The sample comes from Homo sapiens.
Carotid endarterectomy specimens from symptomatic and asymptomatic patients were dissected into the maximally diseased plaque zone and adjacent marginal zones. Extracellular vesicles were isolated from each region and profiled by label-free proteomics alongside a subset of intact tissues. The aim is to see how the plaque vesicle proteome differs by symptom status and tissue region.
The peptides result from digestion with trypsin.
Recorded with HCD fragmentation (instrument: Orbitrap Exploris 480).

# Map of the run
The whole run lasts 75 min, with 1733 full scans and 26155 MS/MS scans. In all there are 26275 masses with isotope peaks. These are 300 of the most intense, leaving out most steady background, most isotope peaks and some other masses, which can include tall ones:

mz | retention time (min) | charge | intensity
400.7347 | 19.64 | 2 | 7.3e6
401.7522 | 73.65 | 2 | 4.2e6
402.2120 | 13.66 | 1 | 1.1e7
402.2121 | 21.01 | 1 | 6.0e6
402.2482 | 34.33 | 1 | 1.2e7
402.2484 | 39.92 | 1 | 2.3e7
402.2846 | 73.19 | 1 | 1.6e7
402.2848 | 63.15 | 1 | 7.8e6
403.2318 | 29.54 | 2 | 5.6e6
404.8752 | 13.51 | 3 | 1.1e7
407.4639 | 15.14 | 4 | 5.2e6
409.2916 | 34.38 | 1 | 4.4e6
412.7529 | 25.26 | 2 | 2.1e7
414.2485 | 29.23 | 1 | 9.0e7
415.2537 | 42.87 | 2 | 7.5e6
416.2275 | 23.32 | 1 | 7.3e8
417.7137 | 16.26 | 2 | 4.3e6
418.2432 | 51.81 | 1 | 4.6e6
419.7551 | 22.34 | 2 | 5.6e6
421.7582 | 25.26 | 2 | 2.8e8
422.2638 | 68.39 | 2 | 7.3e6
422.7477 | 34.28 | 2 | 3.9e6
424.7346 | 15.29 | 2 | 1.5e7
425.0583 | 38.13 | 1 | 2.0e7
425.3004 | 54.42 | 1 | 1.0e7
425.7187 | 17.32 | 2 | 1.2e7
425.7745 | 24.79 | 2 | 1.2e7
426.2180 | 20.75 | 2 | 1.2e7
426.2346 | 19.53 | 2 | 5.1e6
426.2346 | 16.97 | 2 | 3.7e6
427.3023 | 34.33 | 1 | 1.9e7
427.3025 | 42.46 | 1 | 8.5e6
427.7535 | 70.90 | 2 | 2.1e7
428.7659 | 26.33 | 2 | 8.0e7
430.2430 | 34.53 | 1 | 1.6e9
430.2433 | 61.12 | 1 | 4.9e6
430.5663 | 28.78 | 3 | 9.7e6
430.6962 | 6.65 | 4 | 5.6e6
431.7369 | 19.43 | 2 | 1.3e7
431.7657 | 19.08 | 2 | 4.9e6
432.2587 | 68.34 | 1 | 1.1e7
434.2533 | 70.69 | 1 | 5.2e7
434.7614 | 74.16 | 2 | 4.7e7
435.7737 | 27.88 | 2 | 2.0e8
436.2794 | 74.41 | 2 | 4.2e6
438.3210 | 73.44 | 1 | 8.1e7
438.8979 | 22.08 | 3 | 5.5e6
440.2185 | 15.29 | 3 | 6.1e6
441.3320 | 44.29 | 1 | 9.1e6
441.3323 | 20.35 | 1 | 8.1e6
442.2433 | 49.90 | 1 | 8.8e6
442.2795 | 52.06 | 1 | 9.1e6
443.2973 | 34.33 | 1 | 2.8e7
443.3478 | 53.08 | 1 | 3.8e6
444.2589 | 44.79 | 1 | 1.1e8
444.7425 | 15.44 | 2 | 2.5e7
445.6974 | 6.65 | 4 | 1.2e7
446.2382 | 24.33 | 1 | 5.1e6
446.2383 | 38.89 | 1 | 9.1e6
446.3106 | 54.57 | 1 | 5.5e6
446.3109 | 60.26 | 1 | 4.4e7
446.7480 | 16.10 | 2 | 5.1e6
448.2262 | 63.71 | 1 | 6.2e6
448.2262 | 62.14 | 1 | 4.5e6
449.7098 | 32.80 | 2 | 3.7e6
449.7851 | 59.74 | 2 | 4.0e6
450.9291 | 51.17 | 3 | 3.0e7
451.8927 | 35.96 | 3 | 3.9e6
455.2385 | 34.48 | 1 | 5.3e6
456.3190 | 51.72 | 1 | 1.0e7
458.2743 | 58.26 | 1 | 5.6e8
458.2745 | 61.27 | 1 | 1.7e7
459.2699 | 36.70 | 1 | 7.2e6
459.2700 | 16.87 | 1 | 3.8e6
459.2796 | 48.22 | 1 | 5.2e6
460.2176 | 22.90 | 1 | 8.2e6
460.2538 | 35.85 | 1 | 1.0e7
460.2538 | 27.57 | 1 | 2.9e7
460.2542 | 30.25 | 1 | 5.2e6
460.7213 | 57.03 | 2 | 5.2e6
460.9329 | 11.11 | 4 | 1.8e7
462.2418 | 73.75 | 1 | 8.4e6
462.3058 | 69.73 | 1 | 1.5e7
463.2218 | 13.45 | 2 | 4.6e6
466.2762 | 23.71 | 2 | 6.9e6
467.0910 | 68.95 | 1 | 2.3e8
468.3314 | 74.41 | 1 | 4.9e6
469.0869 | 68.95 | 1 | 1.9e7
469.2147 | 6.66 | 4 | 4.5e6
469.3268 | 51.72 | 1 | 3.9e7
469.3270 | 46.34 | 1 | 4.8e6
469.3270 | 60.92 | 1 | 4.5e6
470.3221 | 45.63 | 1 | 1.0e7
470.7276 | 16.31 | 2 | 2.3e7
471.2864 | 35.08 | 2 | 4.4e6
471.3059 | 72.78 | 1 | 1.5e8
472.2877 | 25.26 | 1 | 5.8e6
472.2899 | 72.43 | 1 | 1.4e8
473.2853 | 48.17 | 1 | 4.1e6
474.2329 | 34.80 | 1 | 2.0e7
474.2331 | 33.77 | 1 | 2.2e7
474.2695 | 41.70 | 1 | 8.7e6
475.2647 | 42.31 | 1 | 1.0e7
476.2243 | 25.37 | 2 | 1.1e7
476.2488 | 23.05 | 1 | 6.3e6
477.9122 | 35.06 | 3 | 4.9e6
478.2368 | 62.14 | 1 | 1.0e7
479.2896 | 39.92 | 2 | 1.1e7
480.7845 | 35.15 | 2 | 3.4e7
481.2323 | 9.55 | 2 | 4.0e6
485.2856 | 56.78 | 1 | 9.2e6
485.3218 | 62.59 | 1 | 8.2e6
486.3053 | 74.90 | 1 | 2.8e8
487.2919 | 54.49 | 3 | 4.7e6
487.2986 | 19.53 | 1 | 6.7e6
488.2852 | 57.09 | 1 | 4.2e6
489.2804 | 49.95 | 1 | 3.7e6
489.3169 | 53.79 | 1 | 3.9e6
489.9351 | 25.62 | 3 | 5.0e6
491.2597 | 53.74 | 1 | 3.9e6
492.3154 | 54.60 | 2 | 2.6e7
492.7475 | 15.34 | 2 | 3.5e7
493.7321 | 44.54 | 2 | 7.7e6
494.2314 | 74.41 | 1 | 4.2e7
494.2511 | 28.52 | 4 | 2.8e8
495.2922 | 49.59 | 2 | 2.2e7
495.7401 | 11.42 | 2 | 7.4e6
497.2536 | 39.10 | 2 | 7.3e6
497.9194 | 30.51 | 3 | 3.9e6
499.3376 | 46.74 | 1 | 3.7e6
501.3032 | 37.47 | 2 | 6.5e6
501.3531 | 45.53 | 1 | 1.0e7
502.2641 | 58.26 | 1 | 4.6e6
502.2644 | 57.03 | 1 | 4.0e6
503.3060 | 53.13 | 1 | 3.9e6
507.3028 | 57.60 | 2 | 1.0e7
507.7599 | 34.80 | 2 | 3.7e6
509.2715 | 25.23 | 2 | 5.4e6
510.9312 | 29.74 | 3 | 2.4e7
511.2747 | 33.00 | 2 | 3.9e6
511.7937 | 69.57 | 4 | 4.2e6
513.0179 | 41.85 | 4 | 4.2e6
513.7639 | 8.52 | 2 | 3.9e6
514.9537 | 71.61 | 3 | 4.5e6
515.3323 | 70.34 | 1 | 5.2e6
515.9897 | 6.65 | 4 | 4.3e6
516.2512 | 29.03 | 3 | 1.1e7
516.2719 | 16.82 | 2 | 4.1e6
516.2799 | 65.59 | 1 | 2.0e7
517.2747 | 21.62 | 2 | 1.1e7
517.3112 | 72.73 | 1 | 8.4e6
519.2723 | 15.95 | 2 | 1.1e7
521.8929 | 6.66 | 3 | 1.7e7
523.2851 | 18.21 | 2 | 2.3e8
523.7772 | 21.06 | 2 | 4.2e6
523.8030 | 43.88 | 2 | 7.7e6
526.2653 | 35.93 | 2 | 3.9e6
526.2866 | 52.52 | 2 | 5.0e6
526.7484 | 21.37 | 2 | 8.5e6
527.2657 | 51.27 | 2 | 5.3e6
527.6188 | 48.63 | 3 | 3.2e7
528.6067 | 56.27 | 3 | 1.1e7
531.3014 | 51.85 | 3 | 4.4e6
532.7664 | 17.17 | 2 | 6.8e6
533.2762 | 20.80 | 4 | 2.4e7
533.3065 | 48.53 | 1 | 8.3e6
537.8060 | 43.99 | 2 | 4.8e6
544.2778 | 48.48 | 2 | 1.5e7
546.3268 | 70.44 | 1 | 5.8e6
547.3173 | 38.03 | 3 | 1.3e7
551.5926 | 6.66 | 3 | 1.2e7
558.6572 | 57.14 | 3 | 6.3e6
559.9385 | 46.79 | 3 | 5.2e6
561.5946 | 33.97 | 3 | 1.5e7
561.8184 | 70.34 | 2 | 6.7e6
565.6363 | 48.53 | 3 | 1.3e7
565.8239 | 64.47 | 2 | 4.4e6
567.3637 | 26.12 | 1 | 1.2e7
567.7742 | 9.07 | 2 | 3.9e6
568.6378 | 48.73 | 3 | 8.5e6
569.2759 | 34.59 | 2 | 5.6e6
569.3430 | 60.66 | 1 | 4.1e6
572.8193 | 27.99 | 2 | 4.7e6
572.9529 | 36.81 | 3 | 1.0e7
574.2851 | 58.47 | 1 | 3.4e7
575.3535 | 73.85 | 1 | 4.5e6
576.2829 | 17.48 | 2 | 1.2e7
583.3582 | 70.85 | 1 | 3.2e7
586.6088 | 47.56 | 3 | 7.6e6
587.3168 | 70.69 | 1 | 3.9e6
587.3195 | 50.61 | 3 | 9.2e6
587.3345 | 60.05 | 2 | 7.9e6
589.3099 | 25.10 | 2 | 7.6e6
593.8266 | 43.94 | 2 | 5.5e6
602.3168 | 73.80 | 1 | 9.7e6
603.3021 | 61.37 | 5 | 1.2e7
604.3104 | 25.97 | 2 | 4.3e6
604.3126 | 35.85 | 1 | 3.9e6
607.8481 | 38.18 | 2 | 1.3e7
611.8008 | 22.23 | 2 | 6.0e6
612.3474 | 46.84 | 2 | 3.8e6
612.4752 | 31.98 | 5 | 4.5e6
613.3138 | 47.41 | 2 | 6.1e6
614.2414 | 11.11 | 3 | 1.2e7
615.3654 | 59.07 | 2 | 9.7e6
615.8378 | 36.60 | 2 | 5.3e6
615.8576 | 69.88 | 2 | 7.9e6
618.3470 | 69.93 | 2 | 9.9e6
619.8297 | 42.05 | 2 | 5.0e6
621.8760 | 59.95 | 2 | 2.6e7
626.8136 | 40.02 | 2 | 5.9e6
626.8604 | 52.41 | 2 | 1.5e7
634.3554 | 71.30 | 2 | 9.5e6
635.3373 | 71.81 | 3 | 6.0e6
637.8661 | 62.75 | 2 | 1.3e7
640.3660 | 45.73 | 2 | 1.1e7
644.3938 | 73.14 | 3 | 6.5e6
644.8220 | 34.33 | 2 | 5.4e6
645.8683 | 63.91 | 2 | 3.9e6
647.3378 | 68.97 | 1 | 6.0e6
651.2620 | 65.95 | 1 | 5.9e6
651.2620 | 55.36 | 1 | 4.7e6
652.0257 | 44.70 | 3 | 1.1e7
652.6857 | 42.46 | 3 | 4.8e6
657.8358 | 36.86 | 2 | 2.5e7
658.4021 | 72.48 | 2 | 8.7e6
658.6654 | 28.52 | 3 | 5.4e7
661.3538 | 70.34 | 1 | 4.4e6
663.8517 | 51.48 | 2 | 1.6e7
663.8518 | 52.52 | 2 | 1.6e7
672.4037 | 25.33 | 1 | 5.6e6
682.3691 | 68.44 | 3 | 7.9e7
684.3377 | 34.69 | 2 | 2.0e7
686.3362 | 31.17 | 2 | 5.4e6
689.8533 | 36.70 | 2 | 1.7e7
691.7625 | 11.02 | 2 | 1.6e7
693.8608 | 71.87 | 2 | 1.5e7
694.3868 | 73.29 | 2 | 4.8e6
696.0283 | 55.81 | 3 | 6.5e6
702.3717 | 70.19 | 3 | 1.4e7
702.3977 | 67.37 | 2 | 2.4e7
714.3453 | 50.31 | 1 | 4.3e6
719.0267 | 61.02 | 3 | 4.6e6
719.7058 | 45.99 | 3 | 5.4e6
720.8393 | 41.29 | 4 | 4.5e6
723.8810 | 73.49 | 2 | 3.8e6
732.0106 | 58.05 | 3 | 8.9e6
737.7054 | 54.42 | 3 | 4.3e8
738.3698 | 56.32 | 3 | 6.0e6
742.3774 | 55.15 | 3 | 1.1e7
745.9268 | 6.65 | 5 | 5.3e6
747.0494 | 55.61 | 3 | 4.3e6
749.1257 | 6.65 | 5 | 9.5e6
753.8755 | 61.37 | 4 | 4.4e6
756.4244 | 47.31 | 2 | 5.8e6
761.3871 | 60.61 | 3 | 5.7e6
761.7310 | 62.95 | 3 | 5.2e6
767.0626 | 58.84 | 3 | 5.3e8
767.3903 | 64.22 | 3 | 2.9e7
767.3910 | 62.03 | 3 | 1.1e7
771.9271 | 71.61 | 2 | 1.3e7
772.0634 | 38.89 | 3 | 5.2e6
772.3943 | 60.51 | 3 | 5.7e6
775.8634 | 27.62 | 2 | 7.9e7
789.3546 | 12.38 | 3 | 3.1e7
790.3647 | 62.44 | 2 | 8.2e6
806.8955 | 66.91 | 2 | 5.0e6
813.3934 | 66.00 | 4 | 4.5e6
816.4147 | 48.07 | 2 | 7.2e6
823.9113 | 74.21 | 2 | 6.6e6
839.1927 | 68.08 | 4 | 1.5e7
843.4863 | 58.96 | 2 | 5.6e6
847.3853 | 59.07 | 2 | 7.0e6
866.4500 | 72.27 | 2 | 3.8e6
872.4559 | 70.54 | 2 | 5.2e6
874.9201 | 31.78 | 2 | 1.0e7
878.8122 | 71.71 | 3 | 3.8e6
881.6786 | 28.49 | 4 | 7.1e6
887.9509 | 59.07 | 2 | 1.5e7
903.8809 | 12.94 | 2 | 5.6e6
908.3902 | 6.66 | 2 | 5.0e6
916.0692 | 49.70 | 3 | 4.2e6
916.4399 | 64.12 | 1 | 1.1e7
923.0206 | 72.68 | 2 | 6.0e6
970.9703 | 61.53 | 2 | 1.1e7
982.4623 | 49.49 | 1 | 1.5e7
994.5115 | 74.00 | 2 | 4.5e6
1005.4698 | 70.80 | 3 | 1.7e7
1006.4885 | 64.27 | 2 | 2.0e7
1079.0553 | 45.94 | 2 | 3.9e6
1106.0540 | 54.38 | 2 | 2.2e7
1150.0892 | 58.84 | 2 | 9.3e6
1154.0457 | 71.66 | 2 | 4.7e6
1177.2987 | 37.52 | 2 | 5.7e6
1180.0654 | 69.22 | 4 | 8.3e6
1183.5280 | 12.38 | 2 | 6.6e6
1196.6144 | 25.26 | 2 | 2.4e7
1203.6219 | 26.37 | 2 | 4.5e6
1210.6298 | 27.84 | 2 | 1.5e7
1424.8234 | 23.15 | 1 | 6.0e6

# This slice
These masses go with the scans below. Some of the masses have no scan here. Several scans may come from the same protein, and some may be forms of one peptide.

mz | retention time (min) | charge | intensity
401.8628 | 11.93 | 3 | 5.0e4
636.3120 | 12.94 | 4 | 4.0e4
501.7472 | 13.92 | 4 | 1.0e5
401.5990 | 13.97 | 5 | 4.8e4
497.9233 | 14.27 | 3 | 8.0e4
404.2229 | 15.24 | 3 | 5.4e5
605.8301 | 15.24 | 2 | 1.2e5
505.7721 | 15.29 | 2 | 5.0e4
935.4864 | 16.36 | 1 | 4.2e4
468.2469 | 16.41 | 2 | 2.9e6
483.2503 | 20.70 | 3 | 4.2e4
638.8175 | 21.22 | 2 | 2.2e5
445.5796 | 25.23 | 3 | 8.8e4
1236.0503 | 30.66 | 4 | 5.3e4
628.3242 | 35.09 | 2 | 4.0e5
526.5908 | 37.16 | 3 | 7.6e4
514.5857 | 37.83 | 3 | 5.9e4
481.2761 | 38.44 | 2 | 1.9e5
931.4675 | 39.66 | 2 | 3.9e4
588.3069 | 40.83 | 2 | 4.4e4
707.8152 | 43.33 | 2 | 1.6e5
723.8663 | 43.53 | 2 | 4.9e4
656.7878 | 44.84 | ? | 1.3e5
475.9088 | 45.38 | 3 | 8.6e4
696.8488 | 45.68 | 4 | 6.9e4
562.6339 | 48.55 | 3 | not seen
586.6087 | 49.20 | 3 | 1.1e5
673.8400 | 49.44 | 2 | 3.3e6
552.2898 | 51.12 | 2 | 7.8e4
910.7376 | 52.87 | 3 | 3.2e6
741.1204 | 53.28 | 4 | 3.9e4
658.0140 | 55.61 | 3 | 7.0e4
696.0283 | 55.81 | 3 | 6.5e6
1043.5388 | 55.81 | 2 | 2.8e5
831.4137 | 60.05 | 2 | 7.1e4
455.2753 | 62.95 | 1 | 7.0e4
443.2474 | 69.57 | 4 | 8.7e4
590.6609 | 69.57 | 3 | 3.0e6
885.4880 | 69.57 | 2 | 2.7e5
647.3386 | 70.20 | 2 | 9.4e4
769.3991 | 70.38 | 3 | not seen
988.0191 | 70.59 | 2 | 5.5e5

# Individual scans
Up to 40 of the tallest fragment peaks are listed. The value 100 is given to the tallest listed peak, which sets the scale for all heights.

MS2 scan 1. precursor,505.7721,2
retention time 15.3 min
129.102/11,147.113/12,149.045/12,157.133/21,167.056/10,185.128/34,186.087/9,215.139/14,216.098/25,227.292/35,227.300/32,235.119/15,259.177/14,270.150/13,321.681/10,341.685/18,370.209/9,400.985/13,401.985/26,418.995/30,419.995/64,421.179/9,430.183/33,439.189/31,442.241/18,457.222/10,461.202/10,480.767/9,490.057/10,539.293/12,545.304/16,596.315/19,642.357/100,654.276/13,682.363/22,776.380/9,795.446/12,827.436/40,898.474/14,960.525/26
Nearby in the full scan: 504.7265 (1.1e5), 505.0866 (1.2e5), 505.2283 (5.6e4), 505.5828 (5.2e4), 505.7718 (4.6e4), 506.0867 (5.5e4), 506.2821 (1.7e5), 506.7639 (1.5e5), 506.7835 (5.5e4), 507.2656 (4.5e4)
Peak assignments: b2+ = 216.098, y6++ = 341.685, y5+ = 545.304, y6+ = 682.363, y7+ = 795.446
What it could be:
- SQIHEAAVR | fair
From: Myoferlin (MYOF, Q9NZM1), if the peptide is right

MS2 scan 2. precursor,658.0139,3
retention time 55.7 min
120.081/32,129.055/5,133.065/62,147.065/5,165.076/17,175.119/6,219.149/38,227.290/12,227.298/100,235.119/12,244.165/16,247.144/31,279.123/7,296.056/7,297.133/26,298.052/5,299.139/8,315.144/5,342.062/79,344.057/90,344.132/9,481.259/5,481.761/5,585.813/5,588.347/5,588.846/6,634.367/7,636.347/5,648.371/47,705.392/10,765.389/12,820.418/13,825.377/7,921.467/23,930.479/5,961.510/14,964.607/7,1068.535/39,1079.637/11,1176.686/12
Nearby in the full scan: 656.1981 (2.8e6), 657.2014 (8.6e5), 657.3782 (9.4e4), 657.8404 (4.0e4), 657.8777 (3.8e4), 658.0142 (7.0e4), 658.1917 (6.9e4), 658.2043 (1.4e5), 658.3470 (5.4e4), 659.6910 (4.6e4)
Peak assignments: immonium F = 120.081, y1+ = 175.119, y8++ = 481.259, y8++ 13C = 481.761, b6+ = 634.367, y5+ = 636.347, y6+ = 765.389, y8+ = 961.510
What it could be:
- AVHVNLFETPVEAQYVR | good
From: Lactadherin (MFGE8, Q08431)

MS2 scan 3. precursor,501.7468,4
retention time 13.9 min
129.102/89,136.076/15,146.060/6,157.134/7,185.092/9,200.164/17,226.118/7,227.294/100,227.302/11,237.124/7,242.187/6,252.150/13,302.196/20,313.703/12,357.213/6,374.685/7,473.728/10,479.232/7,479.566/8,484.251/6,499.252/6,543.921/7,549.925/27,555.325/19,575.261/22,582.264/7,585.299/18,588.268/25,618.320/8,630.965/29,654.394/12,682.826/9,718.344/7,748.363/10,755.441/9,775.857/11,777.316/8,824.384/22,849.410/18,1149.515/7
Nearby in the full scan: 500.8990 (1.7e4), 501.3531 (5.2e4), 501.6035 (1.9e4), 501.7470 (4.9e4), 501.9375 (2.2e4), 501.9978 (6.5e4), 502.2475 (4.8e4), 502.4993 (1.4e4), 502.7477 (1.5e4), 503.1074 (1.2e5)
Peak assignments: y1-H2O+ = 129.102, b2+ = 242.187, y4++ = 252.150, b3+ = 357.213, y12+++ = 479.232, y12+++ 13C = 479.566, internal-PDASK = 499.252, y14+++ = 549.925, y9++ = 575.261, y15+++ = 588.268, y5+ = 618.320, y16+++ = 630.965, y11++ = 682.826, y12++ = 718.344, y13++ = 775.857, y14++ = 824.384, y9+ = 1149.515
What it could be:
- IKDPDASKPEDW(kyn)DERAK | good
From: Calreticulin (CALR, P27797)

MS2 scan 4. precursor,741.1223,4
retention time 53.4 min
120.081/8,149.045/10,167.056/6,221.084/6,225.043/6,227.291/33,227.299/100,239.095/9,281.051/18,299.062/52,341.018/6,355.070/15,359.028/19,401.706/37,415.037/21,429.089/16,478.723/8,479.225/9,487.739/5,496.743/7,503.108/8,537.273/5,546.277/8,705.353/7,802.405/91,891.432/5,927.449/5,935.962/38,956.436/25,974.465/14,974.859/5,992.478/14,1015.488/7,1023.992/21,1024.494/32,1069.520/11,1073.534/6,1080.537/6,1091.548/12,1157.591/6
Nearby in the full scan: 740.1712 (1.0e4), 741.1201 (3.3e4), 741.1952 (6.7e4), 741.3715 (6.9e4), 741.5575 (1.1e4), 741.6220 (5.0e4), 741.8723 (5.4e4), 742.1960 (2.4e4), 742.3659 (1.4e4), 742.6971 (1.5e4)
Peak assignments: immonium F = 120.081, y7++ = 401.706, b10-H2O++ = 487.739, b10++ = 496.743, b11-H2O++ = 537.273, b11++ = 546.277, y6+ = 705.353, y7+ = 802.405, b9+ = 891.432, y17-NH3++ = 927.449, y17++ = 935.962, b10-H2O+ = 974.465, b10+ = 992.478, b20-NH3++ = 1015.488, b20++ = 1023.992, b20++ 13C = 1024.494, b11-H2O+ = 1073.534, b21++ = 1080.537, b11+ = 1091.548, y11+ = 1157.591
What it could be:
- GPHLVQSDGTVPFW(kyn)AHAGNAIPSSDQIR | speculative
From: Protein ERGIC-53 (LMAN1, P49257), if the peptide is right

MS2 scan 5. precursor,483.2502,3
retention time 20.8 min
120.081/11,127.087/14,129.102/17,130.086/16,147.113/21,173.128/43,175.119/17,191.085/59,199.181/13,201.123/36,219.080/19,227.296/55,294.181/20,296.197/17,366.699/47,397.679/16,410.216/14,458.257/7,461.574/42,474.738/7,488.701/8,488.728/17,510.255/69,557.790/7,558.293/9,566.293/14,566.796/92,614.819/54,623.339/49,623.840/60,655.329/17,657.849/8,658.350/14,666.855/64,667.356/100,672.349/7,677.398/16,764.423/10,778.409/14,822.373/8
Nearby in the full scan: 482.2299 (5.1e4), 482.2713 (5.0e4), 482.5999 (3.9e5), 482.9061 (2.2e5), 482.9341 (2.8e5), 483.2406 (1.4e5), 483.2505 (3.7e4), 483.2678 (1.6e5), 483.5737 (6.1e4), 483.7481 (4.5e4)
Peak assignments: no assignments
What it could be: no reliable match

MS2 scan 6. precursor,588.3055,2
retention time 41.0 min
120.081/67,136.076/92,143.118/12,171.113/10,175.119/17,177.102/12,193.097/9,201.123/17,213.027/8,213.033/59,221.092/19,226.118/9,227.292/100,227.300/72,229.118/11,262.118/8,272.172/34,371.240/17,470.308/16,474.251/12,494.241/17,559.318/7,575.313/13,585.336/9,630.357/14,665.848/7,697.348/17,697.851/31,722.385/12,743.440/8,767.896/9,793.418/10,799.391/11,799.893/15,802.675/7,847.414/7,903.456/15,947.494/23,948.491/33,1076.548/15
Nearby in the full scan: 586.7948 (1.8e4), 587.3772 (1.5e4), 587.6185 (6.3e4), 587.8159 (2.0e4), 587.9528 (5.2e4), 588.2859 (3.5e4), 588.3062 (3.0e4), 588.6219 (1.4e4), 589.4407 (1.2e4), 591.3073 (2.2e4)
Peak assignments: immonium F = 120.081, y1+ = 175.119, a2+ = 201.123, internal-GPA = 226.118, b2+ = 229.118, y9++ = 474.251, y5+ = 575.313, y6+ = 722.385, y7+ = 793.418, y9+ = 947.494
What it could be:
- VEGPAFTDAIR | firm
From: Protein Niban 2 (NIBAN2, Q96TA1)
Probably co-isolated: YGFGLM(ox)QPEHDVPVR (3+), giving b2+ = 221.092, y3+ = 371.240, y4+ = 470.308, y5+ = 585.336, y8+ = 948.491, y9+ = 1076.548

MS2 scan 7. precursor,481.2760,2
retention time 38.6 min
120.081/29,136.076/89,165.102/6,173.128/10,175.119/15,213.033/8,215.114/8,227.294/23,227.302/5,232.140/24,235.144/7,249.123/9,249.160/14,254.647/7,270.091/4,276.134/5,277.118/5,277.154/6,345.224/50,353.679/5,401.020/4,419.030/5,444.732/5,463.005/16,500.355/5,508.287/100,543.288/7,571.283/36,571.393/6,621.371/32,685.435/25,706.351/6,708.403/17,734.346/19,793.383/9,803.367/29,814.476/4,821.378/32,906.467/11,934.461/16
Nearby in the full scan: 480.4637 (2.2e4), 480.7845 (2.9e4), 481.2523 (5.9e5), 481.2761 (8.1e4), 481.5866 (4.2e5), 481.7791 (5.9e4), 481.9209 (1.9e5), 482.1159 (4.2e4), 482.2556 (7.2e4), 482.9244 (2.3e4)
Peak assignments: immonium F = 120.081, y1+ = 175.119, a2+ = 249.123, b2+ = 277.118, y4+ = 500.355, y5+ = 571.393, y6+ = 685.435, y7+ = 814.476
What it could be:
- FQ(deam)NALLVR | tentative
- FQ(deam)NALIVR | tentative
The I/L forms fit the peaks equally well.
From: Albumin (ALB, P02768)

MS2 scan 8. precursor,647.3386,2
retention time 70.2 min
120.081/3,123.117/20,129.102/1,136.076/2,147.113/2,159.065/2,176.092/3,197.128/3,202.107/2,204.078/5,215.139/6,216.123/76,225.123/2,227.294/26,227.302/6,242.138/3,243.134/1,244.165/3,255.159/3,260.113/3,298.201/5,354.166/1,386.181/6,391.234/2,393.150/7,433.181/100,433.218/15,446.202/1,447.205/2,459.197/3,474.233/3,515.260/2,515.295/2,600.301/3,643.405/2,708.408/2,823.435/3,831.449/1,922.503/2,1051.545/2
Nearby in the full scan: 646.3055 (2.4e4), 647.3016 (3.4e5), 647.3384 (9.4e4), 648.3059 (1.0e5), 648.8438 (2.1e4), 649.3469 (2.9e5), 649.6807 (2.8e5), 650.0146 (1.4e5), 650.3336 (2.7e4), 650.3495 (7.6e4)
Peak assignments: immonium F = 120.081, y1-H2O+ = 129.102, y1+ = 147.113, a2+ = 215.139, b2-H2O+ = 225.123, b2+ = 243.134, y2+ = 244.165, b3-H2O+ = 354.166, y3+ = 391.234, y6+ = 708.408, y7+ = 823.435, y8+ = 922.503, y9+ = 1051.545
What it could be:
- EIEVDGFLFPK | good
From: Sterol 26-hydroxylase, mitochondrial (CYP27A1, Q02318)

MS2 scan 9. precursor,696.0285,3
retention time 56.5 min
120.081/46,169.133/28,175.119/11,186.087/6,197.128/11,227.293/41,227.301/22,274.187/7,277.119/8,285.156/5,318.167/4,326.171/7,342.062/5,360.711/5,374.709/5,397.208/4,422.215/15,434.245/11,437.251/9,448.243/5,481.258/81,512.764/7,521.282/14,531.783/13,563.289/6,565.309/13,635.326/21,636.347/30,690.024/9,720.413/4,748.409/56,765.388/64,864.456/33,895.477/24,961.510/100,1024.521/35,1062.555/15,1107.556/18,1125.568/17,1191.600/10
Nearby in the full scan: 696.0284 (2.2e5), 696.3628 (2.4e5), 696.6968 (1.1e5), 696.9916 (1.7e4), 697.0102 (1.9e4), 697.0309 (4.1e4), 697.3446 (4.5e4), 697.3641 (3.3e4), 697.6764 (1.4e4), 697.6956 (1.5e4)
Compared with scan 2, this peptide measures about 114.04 Da heavier. Recurring here: that scan's y1+, y5+, y6+, y8+ and y8++. Moved by the same mass: that scan's b6+ to 748.409 (b7+ here).
Peak assignments: immonium F = 120.081, internal-PV-CO = 169.133, y1+ = 175.119, b2+ = 186.087, internal-PV = 197.128, y2+ = 274.187, internal-FE = 277.119, b3+ = 285.156, b6++ = 318.167, internal-PVE = 326.171, b7++ = 374.709, internal-PVEA = 397.208, b4+ = 422.215, y3+ = 437.251, b8++ = 448.243, y8++ = 481.258, b9++ = 512.764, b5+ = 521.282, y9++ = 531.783, b10++ = 563.289, y4+ = 565.309, b6+ = 635.326, y5+ = 636.347, precursor-H2O+++ = 690.024, a7+ = 720.413, b7+ = 748.409, y6+ = 765.388, y7+ = 864.456, b8+ = 895.477, y8+ = 961.510, b9+ = 1024.521, y9+ = 1062.555, b10-H2O+ = 1107.556, b10+ = 1125.568, y10+ = 1191.600
What it could be:
- NAVHVNLFETPVEAQYVR | firm
From: Lactadherin (MFGE8, Q08431)

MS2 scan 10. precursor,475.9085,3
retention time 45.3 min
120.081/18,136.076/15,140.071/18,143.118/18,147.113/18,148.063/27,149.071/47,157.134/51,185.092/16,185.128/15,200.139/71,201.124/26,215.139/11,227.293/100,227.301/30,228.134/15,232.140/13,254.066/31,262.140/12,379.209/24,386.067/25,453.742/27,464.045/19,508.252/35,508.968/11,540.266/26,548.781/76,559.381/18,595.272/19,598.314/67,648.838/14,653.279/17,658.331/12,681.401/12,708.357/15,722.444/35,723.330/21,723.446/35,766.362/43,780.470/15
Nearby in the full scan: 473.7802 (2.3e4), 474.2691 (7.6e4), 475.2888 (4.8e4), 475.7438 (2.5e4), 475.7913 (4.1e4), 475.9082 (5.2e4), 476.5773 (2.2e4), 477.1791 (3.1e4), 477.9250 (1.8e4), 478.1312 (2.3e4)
Peak assignments: immonium F = 120.081, y2+ = 232.140, y3+ = 379.209, y7++ = 453.742, y4+ = 508.252, y8-NH3++ = 540.266, y8++ = 548.781, y9++ = 598.314, y10++ = 648.838, b5-H2O+ = 658.331
What it could be:
- ETVW(kyn)RLEEFGR | good
From: HLA class II histocompatibility antigen, DR alpha chain (HLA-DRA, P01903)

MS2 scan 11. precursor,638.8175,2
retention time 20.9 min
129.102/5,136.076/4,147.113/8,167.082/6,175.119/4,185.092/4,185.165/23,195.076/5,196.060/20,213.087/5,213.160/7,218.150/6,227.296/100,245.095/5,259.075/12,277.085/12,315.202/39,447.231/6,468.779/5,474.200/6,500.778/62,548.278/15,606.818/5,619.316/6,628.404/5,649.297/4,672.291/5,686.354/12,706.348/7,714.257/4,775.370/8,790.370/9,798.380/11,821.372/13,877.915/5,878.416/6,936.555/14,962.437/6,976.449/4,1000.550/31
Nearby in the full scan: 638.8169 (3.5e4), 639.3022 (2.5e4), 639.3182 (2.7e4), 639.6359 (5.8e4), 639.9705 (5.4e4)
Peak assignments: y1-H2O+ = 129.102, y1+ = 147.113, b2-CH4SO+ = 213.087, y2+ = 218.150, b2-H2O+ = 259.075, b2+ = 277.085, y3+ = 315.202, y9-CH4SO++ = 468.779, internal-PM(ox)QT = 474.200, y9++ = 500.778, precursor-CH4SO++ = 606.818, y6+ = 628.404, internal-PM(ox)QTLV = 686.354, y9-CH4SO+ = 936.555, b8+ = 962.437, y9+ = 1000.550
What it could be:
- EM(ox)PM(ox)QTLVPAK | firm
From: Prosaposin (PSAP, P07602)

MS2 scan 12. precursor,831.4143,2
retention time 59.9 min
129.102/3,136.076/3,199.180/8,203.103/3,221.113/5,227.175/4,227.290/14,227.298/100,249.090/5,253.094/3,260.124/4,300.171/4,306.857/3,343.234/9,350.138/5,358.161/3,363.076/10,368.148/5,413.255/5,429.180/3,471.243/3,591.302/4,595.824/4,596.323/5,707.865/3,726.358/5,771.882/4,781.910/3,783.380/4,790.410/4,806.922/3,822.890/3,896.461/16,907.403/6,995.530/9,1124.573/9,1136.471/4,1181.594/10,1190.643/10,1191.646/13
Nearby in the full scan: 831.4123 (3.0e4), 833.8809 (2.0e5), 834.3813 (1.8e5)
Peak assignments: y2-H2O+ = 203.103, y2+ = 221.113, y3-H2O+ = 350.138, y3+ = 368.148, b11++ = 591.302, b6+ = 726.358, b14++ = 771.882, b7+ = 783.380, b8+ = 896.461, b9+ = 995.530, b10+ = 1124.573, b11+ = 1181.594
What it could be:
- VIHDNFGIVEGLM(ox)TT | firm
From: Glyceraldehyde-3-phosphate dehydrogenase (GAPDH, P04406)

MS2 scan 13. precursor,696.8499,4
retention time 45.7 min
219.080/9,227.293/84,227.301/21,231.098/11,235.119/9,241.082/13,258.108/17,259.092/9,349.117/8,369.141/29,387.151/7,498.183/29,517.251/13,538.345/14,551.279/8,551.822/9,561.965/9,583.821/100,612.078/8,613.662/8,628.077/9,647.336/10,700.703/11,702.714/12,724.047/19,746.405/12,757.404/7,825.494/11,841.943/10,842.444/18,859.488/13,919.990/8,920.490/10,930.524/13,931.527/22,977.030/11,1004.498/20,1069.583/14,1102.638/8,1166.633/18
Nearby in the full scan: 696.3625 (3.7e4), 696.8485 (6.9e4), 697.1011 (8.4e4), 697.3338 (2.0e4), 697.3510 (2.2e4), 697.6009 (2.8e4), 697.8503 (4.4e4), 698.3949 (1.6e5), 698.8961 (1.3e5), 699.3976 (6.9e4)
Peak assignments: internal-AM(ox) = 219.080, a2+ = 231.098, internal-PH = 235.119, b2-H2O+ = 241.082, internal-EQ = 258.108, b2+ = 259.092, b3-H2O+ = 369.141, b3+ = 387.151, b4-H2O+ = 498.183, internal-PHNPA = 517.251, y4+ = 538.345, y10-CH4SO++ = 551.822, y10++ = 583.821, y17+++ = 613.662, y20+++ = 724.047, y7+ = 825.494, y15++ = 841.943, y15++ 13C = 842.444, y17++ = 919.990, y17++ 13C = 920.490, y9+ = 1069.583, y10-CH4SO+ = 1102.638, y10+ = 1166.633
What it could be:
- EEQEVAM(ox)LGVPHNPAPPM(ox)STVIHIR | good
From: Interferon-induced transmembrane protein 2 (IFITM2, Q01629)
Probably co-isolated: NSM(ox)IALVDNLASK (2+), giving b3+ = 349.117, y6+ = 647.336, y7+ = 746.405, y8+ = 859.488, y9+ = 930.524

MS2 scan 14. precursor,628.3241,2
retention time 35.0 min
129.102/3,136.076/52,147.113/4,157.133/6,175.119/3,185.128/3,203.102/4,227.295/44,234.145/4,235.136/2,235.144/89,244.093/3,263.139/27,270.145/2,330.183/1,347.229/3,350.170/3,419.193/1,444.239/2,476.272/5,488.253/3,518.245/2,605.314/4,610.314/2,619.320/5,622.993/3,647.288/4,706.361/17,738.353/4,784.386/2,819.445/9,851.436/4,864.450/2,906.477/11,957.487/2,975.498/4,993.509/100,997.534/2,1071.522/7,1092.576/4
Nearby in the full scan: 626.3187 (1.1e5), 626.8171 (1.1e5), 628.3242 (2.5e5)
Peak assignments: y1-H2O+ = 129.102, immonium Y = 136.076, y1+ = 147.113, y2+ = 234.145, a2+ = 235.144, b2+ = 263.139, y3+ = 347.229, b3+ = 350.170, b4-H2O+ = 419.193, y4+ = 476.272, y9-H2O++ = 488.253, y5+ = 605.314, precursor-H2O++ = 619.320, y6+ = 706.361, y7+ = 819.445, y8+ = 906.477, y9-H2O+ = 975.498, y9+ = 993.509, y10+ = 1092.576
What it could be:
- YVSSLTEEISK | firm
From: Protein ERGIC-53 (LMAN1, P49257)

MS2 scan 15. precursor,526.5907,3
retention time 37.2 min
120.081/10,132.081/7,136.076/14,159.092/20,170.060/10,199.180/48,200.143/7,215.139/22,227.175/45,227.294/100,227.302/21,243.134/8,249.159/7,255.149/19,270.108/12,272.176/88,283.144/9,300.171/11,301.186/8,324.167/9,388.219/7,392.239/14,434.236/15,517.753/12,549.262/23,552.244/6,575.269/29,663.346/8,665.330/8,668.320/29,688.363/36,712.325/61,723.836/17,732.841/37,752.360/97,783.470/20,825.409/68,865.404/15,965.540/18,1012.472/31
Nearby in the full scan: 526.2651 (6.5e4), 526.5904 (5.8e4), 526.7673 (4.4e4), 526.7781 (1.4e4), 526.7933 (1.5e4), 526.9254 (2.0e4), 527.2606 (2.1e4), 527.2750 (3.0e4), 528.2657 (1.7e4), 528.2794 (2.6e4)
Peak assignments: immonium F = 120.081, a2+ = 215.139, b2+ = 243.134, y3+ = 301.186, internal-SVH = 324.167, y4+ = 388.219, y10++ = 575.269, y6+ = 663.346, y12++ = 668.320, y13-H2O++ = 723.836, y13++ = 732.841, y8+ = 865.404, y9+ = 1012.472
What it could be:
- IESVHFSDQFSGPK | firm
From: PAT complex subunit CCDC47 (CCDC47, Q96A33)

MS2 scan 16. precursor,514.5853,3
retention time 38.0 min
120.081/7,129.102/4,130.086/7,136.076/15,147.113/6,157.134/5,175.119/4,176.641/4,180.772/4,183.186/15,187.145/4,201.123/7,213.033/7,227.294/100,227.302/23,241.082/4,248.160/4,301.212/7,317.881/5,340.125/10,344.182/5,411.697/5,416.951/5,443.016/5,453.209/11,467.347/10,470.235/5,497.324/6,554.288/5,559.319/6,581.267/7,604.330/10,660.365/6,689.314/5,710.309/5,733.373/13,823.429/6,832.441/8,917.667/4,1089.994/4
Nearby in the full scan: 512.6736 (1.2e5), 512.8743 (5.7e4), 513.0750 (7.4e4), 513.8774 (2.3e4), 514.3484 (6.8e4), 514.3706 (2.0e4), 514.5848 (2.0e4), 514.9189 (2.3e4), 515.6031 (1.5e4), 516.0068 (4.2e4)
Peak assignments: y1-H2O+ = 129.102, y1-NH3+ = 130.086, y1+ = 147.113, y2+ = 248.160, b3+ = 340.125, internal-EIT = 344.182, b4+ = 453.209, b5+ = 581.267, y5+ = 604.330, b12-H2O++ = 689.314, b6+ = 710.309, y6+ = 733.373, y7+ = 832.441
What it could be:
- HSDLQEVENEITK | firm
From: Protein HEG homolog 1 (HEG1, Q9ULI3)

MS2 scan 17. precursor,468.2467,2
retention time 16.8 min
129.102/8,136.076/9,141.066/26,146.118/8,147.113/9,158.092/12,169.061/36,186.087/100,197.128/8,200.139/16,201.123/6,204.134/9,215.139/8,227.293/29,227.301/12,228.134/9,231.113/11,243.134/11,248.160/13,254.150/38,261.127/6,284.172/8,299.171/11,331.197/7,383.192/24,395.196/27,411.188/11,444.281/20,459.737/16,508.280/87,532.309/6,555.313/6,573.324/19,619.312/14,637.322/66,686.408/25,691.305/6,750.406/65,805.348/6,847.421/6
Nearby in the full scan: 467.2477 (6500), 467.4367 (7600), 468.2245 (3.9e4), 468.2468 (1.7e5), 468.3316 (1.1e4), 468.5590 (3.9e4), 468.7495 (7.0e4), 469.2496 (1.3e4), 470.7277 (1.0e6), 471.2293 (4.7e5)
Peak assignments: y1-H2O+ = 129.102, y1+ = 147.113, a2+ = 158.092, b2-NH3+ = 169.061, b2+ = 186.087, internal-NL-CO = 200.139, internal-LE-CO = 215.139, internal-NL = 228.134, internal-LE = 243.134, y2+ = 248.160, internal-IM(ox) = 261.127, b3+ = 299.171, y3-CH4SO+ = 331.197, y3+ = 395.196, b4-NH3+ = 411.188, y4-CH4SO+ = 444.281, precursor-NH3++ = 459.737, y4+ = 508.280, y5-CH4SO+ = 573.324, y5-H2O+ = 619.312, y5+ = 637.322, y6-CH4SO+ = 686.408, y6+ = 750.406, y7-NH3+ = 847.421
What it could be:
- ANLEIM(ox)TK | firm
From: HLA class II histocompatibility antigen, DR alpha chain (HLA-DRA, P01903)

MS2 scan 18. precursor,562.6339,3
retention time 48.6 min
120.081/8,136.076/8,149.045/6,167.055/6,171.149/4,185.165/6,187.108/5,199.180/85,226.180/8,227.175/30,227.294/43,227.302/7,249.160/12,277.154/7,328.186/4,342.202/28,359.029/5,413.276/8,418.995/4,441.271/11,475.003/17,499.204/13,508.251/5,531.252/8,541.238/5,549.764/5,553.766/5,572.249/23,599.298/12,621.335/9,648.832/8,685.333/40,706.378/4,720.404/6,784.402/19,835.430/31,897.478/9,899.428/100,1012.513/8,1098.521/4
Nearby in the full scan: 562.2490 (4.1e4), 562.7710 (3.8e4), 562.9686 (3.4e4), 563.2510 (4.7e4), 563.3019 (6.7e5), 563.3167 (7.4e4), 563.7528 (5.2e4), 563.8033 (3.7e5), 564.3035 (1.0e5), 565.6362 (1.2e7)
Peak assignments: immonium Y = 136.076, a2+ = 249.160, b2+ = 277.154, y9++ = 508.251, y10++ = 549.764, y11++ = 599.298, y12++ = 648.832, y6+ = 706.378, y10+ = 1098.521
What it could be:
- YLIVVT(-h2o)DGHPLEGYK | speculative
- YLIVVTD(-h2o)GHPLEGYK | speculative
Same sequence; the site is what is uncertain.
From: Collagen alpha-1(VI) chain (COL6A1, P12109), if the peptide is right

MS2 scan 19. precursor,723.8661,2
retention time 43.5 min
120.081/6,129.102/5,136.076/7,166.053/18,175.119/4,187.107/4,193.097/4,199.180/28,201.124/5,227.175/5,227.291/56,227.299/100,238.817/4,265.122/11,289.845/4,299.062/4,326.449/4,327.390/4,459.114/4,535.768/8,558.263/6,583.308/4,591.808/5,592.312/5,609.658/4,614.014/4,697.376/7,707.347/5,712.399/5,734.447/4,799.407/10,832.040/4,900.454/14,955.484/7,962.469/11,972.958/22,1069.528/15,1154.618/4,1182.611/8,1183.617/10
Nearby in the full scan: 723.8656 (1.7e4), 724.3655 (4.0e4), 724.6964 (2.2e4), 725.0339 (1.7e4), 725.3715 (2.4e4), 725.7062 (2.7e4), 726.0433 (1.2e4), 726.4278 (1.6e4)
Peak assignments: y1+ = 166.053, y2-CH4SO+ = 201.124, y2+ = 265.122, b10++ = 591.808, b10++ 13C = 592.312, b6+ = 712.399, b8+ = 955.484, b9+ = 1069.528, a10+ = 1154.618, b10+ = 1182.611, b10+ 13C = 1183.617
What it could be:
- RVEVLDENNLVM(ox) | good
From: Secreted phosphoprotein 24 (SPP2, Q13103)

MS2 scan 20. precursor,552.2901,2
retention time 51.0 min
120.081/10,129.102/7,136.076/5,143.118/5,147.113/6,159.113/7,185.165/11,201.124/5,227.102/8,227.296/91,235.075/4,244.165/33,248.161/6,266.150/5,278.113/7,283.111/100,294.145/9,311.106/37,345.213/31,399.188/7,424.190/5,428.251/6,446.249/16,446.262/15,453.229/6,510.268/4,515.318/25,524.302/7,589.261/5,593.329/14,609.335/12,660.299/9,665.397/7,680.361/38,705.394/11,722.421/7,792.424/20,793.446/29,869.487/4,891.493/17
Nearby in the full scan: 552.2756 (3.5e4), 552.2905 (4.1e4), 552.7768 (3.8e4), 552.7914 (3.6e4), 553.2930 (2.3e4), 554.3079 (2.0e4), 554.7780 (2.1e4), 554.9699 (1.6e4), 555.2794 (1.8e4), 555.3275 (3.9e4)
Peak assignments: y1-H2O+ = 129.102, immonium Y = 136.076, y1+ = 147.113, y9++ = 446.249, y5+ = 515.318, b6+ = 589.261, b7+ = 660.299, y9+ = 891.493
What it could be:
- DPYGGVAP(ox)ALK | speculative
From: Butyrophilin subfamily 2 member A1 (BTN2A1, Q7KYR7), if the peptide is right

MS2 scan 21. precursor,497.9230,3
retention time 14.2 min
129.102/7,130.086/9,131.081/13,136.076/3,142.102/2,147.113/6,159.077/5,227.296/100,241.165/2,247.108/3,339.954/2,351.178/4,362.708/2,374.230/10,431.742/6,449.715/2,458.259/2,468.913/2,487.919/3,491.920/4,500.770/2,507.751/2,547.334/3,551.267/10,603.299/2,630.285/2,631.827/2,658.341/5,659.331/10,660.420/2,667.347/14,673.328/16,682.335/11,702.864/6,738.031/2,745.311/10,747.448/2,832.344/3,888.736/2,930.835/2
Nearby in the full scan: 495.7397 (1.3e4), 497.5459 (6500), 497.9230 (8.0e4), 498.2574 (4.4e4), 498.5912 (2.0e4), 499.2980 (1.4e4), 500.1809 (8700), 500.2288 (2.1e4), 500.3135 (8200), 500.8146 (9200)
Peak assignments: y1-H2O+ = 129.102, y1-NH3+ = 130.086, a2+ = 131.081, y1+ = 147.113, b2+ = 159.077, y6++ = 374.230, y7++ = 431.742, y12+++ = 468.913, precursor-H2O+++ = 491.920, y4+ = 547.334, b10++ = 551.267, b6+ = 630.285, y10++ = 631.827, y11-H2O++ = 658.341, y5+ = 660.420, y11++ = 667.347, b12++ = 673.328, y12++ = 702.864, b7+ = 745.311, y6+ = 747.448, b8+ = 832.344
What it could be:
- SAAREDDSIRPFK | firm
From: Epoxide hydrolase 1 (EPHX1, P07099)

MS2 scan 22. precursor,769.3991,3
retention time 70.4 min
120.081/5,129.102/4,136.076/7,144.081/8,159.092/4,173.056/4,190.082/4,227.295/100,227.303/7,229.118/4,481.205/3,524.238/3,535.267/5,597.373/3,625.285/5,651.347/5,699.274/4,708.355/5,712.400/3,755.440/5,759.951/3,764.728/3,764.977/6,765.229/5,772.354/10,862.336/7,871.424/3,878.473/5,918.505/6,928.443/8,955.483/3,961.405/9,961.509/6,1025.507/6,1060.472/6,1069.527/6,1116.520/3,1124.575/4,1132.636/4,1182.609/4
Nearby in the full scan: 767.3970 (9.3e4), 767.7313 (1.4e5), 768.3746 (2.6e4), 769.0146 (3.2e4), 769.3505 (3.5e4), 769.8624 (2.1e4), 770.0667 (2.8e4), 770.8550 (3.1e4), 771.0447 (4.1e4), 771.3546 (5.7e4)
Compared with scan 19, this peptide measures about 859.46 Da heavier. Recurring here: scan 19's b6+, b8+, b9+ and b10+. Shifted by that mass: that scan's y1+ to 1025.507 (y8+ here), y2+ to 1124.575 (y9+ here).
Peak assignments: b2-NH3++ = 120.081, b9++ = 535.267, b5+ = 597.373, y5+ = 651.347, b6+ = 712.400, y7+ = 878.473, b8+ = 955.483, y8-CH4SO+ = 961.509, y8+ = 1025.507, b9+ = 1069.527, y9+ = 1124.575, b10+ = 1182.609
What it could be:
- RVEVLDENNLVM(ox)NLEFSIR | good
From: Secreted phosphoprotein 24 (SPP2, Q13103)

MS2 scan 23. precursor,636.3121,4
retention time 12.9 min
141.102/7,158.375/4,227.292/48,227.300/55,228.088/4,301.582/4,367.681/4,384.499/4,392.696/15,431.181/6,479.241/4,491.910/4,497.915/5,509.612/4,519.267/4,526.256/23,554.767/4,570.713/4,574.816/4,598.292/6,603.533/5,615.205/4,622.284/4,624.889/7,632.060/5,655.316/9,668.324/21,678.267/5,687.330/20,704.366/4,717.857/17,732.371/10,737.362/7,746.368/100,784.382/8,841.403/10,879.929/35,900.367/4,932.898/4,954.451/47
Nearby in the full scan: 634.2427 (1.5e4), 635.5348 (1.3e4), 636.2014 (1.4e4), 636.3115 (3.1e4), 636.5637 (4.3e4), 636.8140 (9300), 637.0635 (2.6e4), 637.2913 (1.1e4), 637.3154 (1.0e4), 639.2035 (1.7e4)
Peak assignments: b8-H2O++ = 367.681, y8++ = 392.696, b5-H2O+ = 479.241, b16+++ = 497.915, y11++ = 526.256, y12++ = 554.767, b6+ = 598.292, precursor-NH3++++ = 632.060, b7+ = 655.316, b14++ = 668.324, y7+ = 687.330, b15++ = 717.857, b24+++ = 737.362, b16++ = 746.368, y8+ = 784.382, y9+ = 841.403, b19++ = 879.929, y10+ = 954.451
What it could be:
- GPRGETGPAGRP(ox)GEVGPP(ox)GPP(ox)GP(ox)AGEK | speculative
From: Collagen alpha-1(I) chain (COL1A1, P02452), if the peptide is right

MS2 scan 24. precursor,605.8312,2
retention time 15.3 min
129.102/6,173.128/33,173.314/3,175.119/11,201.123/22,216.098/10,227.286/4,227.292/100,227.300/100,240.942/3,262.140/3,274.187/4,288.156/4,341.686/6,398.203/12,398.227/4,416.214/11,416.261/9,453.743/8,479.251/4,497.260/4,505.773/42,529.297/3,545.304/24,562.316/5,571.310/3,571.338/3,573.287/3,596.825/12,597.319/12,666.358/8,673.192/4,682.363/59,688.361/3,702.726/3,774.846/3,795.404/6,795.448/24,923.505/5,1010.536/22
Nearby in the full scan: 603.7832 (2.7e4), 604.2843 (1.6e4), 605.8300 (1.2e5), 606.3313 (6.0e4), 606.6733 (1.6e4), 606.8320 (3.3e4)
Peak assignments: a2+ = 173.128, y1+ = 175.119, b2+ = 201.123, internal-SQ = 216.098, y2+ = 274.187, b3+ = 288.156, y6++ = 341.686, b7++ = 398.203, y7++ = 398.227, b4+ = 416.214, y4+ = 416.261, y8-NH3++ = 453.743, y9-NH3++ = 497.260, y9++ = 505.773, b5+ = 529.297, y5+ = 545.304, y10++ = 562.316, precursor-H2O++ = 596.825, precursor-NH3++ = 597.319, b6+ = 666.358, y6+ = 682.363, b7+ = 795.404, y7+ = 795.448, y8+ = 923.505, y9+ = 1010.536
What it could be:
- SLSQIHEAAVR | firm
From: Myoferlin (MYOF, Q9NZM1)

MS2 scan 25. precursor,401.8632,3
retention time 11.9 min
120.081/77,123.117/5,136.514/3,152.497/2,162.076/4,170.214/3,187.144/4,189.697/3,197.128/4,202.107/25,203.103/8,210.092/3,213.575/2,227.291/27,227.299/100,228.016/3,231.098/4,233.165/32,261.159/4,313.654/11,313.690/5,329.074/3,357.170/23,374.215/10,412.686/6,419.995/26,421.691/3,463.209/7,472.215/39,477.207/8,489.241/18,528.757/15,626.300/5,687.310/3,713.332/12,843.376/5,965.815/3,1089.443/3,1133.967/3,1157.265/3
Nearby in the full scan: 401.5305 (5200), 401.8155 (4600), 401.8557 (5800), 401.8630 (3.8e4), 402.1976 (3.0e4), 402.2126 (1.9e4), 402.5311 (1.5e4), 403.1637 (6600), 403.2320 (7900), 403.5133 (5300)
Peak assignments: immonium F = 120.081, internal-TE-CO = 203.103, internal-TE = 231.098, a2+ = 233.165, b2+ = 261.159, y5++ = 313.654, y6++ = 357.170, y3+ = 374.215, y7-H2O++ = 412.686, y7++ = 421.691, y8-H2O++ = 463.209, y8++ = 472.215, y4+ = 489.241, y9++ = 528.757, y5+ = 626.300, y6+ = 713.332
What it could be:
- FLTESHDRQA | firm
From: Serine protease HTRA1 (HTRA1, Q92743)

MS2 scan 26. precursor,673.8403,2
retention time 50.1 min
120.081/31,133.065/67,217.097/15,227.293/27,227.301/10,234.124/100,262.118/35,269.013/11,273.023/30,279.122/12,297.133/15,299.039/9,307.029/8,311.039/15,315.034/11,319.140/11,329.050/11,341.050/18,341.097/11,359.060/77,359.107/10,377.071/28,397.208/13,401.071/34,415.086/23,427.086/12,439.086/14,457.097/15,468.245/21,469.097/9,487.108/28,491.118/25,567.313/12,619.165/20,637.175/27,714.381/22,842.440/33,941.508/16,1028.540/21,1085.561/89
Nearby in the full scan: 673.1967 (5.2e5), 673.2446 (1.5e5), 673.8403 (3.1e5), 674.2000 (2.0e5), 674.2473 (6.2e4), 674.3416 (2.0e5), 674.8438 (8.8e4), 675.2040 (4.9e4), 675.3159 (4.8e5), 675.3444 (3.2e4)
Peak assignments: immonium F = 120.081, a2+ = 234.124, b2+ = 262.118, b3+ = 319.140, y3+ = 397.208, y4+ = 468.245, y5+ = 567.313, y6+ = 714.381, y7+ = 842.440, y8+ = 941.508, y9+ = 1028.540, y10+ = 1085.561
What it could be:
- NFGSVQFVASYK | firm
From: Lactadherin (MFGE8, Q08431)

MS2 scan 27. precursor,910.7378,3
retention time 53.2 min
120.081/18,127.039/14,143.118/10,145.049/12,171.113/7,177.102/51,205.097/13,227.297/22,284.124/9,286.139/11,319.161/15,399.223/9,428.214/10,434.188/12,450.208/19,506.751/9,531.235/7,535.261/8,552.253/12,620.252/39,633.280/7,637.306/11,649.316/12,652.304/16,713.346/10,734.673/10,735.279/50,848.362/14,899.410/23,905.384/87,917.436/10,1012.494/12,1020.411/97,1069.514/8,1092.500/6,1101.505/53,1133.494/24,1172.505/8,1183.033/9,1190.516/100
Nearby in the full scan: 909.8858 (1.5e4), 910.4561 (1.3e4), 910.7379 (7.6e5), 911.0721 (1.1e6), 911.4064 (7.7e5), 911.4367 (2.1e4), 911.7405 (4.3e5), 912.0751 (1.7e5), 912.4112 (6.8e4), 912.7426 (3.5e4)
Peak assignments: no assignments
What it could be: no peptide assigned

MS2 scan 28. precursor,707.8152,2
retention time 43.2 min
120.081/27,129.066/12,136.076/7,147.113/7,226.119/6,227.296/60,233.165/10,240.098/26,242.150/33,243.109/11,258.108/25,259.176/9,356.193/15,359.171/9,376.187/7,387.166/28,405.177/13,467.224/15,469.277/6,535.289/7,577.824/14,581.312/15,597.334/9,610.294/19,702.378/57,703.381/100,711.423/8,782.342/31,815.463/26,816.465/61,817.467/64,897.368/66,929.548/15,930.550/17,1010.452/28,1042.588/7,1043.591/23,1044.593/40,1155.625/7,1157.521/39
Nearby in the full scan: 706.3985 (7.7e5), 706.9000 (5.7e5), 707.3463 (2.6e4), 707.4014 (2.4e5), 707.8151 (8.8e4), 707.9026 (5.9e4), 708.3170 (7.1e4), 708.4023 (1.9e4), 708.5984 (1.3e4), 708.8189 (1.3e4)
Peak assignments: immonium F = 120.081, b2-H2O+ = 240.098, b2+ = 258.108, internal-FLD = 376.187, b3-H2O+ = 387.166, b3+ = 405.177, y5+ = 610.294, y7+ = 782.342, y8+ = 897.368, y9+ = 1010.452, y10+ = 1157.521
What it could be:
- EQFLDGDGW(kyn)TSR | speculative
From: Calreticulin (CALR, P27797), if the peptide is right

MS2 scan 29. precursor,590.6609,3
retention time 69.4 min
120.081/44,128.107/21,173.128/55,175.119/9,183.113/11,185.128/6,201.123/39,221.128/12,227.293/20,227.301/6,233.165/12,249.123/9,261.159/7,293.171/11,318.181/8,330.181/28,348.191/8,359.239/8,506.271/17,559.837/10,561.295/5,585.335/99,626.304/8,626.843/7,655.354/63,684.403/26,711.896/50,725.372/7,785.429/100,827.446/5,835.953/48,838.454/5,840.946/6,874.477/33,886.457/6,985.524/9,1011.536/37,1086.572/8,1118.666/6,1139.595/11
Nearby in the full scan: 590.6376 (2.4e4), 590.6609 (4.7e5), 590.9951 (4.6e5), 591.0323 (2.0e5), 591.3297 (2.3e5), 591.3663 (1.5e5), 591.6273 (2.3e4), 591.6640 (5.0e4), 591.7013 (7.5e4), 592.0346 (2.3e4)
Peak assignments: immonium F = 120.081, a2+ = 173.128, y1+ = 175.119, b2-H2O+ = 183.113, internal-LA = 185.128, b2+ = 201.123, internal-TF-CO = 221.128, internal-FL-CO = 233.165, internal-TF = 249.123, internal-FL = 261.159, y5++ = 293.171, internal-FLG = 318.181, b3-H2O+ = 330.181, b3+ = 348.191, y3+ = 359.239, y8++ = 506.271, y9-H2O++ = 561.295, y5+ = 585.335, y10++ = 626.843, y11++ = 655.354, y6+ = 684.403, y12++ = 711.896, y13++ = 785.429, y14-NH3++ = 827.446, y14++ = 835.953, y7+ = 874.477, y8+ = 1011.536, b9+ = 1086.572, y9+ = 1139.595
What it could be:
- VTFLGLQHW(kyn)VPELAR | good
From: Lactadherin (MFGE8, Q08431)

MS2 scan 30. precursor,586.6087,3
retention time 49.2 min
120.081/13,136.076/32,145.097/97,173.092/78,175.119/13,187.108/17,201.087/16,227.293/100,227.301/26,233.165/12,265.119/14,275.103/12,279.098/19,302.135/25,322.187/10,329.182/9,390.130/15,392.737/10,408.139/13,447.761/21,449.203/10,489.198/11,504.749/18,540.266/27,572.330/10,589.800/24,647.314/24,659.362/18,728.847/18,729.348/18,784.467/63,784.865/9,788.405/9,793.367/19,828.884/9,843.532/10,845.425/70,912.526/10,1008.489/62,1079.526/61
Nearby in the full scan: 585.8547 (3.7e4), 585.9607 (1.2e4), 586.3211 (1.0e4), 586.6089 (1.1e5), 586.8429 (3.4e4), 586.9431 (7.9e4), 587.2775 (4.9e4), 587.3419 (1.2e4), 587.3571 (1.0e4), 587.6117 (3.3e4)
Peak assignments: immonium F = 120.081, immonium Y = 136.076, a2+ = 145.097, b2+ = 173.092, y1+ = 175.119, internal-AE = 201.087, internal-YD = 279.098, b3+ = 302.135, y2+ = 322.187, internal-EYD-H2O = 390.130, internal-EYD = 408.139, internal-YDVA = 449.203, y8++ = 504.749, y9++ = 540.266, y4+ = 572.330, y10++ = 589.800, y11++ = 647.314, y5+ = 659.362, y12++ = 728.847, y12++ 13C = 729.348, y6+ = 788.405, y13++ = 793.367, y14++ = 828.884, y7+ = 845.425, y8+ = 1008.489, y9+ = 1079.526
What it could be:
- TAEYDVAYGESHLFR | firm
From: Collagen alpha-1(VI) chain (COL6A1, P12109)

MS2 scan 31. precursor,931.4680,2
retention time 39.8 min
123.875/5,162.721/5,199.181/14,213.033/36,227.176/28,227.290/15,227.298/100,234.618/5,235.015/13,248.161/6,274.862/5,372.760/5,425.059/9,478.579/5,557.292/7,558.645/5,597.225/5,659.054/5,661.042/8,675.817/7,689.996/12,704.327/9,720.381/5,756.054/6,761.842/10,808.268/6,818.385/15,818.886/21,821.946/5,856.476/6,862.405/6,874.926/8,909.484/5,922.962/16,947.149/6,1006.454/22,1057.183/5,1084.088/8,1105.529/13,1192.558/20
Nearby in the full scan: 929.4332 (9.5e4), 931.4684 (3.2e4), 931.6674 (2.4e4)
Peak assignments: a2+ = 199.181, b2+ = 227.176, y2+ = 248.161, y13++ = 675.817, y14++ = 704.327, y15++ = 761.842, y16++ = 818.385, y16++ 13C = 818.886, b9+ = 856.476, y7+ = 862.405, y17++ = 874.926, precursor-NH3++ = 922.962, y9+ = 1006.454, y10+ = 1105.529, y11+ = 1192.558
What it could be:
- ILLDGSASVGSHNFDTTK | firm
From: Collagen alpha-1(VI) chain (COL6A1, P12109)

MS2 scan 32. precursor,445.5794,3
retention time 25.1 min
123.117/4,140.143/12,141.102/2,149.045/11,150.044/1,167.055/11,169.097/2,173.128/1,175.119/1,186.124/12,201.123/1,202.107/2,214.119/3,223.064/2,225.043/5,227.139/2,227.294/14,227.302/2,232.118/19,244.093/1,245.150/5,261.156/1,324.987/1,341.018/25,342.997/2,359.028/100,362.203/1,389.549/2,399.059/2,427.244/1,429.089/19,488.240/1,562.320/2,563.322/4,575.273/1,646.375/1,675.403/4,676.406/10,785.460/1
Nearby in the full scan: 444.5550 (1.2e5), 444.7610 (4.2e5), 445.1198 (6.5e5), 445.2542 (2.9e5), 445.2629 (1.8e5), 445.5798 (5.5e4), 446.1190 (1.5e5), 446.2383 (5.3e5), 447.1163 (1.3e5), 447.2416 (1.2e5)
Peak assignments: no assignments
What it could be: none found

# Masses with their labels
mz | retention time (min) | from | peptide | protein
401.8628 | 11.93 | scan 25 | FLTESHDRQA | HTRA1
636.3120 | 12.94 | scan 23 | GPRGETGPAGRP(ox)GEVGPP(ox)GPP(ox)GP(ox)AGEK (only a guess) | COL1A1, if the peptide is right
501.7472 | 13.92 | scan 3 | IKDPDASKPEDW(kyn)DERAK | CALR
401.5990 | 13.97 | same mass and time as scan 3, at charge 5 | IKDPDASKPEDW(kyn)DERAK | CALR
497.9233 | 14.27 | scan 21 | SAAREDDSIRPFK | EPHX1
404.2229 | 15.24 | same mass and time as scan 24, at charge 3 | SLSQIHEAAVR | MYOF
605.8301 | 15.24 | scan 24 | SLSQIHEAAVR | MYOF
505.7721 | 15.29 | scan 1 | SQIHEAAVR (uncertain) | MYOF, if the peptide is right
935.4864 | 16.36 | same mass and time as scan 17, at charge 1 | ANLEIM(ox)TK | HLA-DRA
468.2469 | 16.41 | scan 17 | ANLEIM(ox)TK | HLA-DRA
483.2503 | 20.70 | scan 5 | no label | -
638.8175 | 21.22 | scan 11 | EM(ox)PM(ox)QTLVPAK | PSAP
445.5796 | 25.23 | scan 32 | no label | -
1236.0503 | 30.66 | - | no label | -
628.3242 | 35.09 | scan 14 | YVSSLTEEISK | LMAN1
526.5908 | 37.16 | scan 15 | IESVHFSDQFSGPK | CCDC47
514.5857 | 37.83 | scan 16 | HSDLQEVENEITK | HEG1
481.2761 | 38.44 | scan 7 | FQ(deam)NALLVR (I or L uncertain) | ALB
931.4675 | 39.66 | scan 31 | ILLDGSASVGSHNFDTTK | COL6A1
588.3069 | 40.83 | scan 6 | VEGPAFTDAIR | NIBAN2
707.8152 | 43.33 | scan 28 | EQFLDGDGW(kyn)TSR (only a guess) | CALR, if the peptide is right
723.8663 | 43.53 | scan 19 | RVEVLDENNLVM(ox) | SPP2
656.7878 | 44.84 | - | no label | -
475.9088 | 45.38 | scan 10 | ETVW(kyn)RLEEFGR | HLA-DRA
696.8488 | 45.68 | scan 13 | EEQEVAM(ox)LGVPHNPAPPM(ox)STVIHIR | IFITM2
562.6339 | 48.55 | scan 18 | YLIVVT(-h2o)DGHPLEGYK (only a guess) | COL6A1, if the peptide is right
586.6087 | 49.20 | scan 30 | TAEYDVAYGESHLFR | COL6A1
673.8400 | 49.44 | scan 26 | NFGSVQFVASYK | MFGE8
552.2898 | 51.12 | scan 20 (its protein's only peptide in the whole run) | DPYGGVAP(ox)ALK (only a guess) | BTN2A1, if the peptide is right (rests on one peptide)
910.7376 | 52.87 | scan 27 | no label | -
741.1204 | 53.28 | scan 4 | GPHLVQSDGTVPFW(kyn)AHAGNAIPSSDQIR (only a guess) | LMAN1, if the peptide is right
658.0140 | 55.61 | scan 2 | AVHVNLFETPVEAQYVR | MFGE8
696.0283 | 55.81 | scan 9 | NAVHVNLFETPVEAQYVR | MFGE8
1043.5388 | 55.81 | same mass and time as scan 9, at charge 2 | NAVHVNLFETPVEAQYVR | MFGE8
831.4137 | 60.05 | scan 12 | VIHDNFGIVEGLM(ox)TT | GAPDH
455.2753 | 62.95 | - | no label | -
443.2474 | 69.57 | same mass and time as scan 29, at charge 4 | VTFLGLQHW(kyn)VPELAR | MFGE8
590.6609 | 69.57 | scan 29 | VTFLGLQHW(kyn)VPELAR | MFGE8
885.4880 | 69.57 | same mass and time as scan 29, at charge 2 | VTFLGLQHW(kyn)VPELAR | MFGE8
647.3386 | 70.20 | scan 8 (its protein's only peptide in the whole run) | EIEVDGFLFPK | CYP27A1 (rests on one peptide)
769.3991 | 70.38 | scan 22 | RVEVLDENNLVM(ox)NLEFSIR | SPP2
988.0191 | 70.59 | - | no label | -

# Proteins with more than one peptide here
- Scans 2, 9, 26 and 29: 4 peptides of Lactadherin (MFGE8, Q08431). These scans cover residues 93-107, 189-206 and 309-320 of its 387 residues.
- Scans 10 and 17: 2 peptides of HLA class II histocompatibility antigen, DR alpha chain (HLA-DRA, P01903). These scans cover residues 65-75 and 93-100 of its 254 residues.
- Scans 19 and 22: 2 peptides of Secreted phosphoprotein 24 (SPP2, Q13103). These scans cover residues 70-88 of its 211 residues.
- Scans 30 and 31: 2 peptides of Collagen alpha-1(VI) chain (COL6A1, P12109). These scans cover residues 832-849 and 991-1005 of its 1028 residues. Scan 18 may belong here too.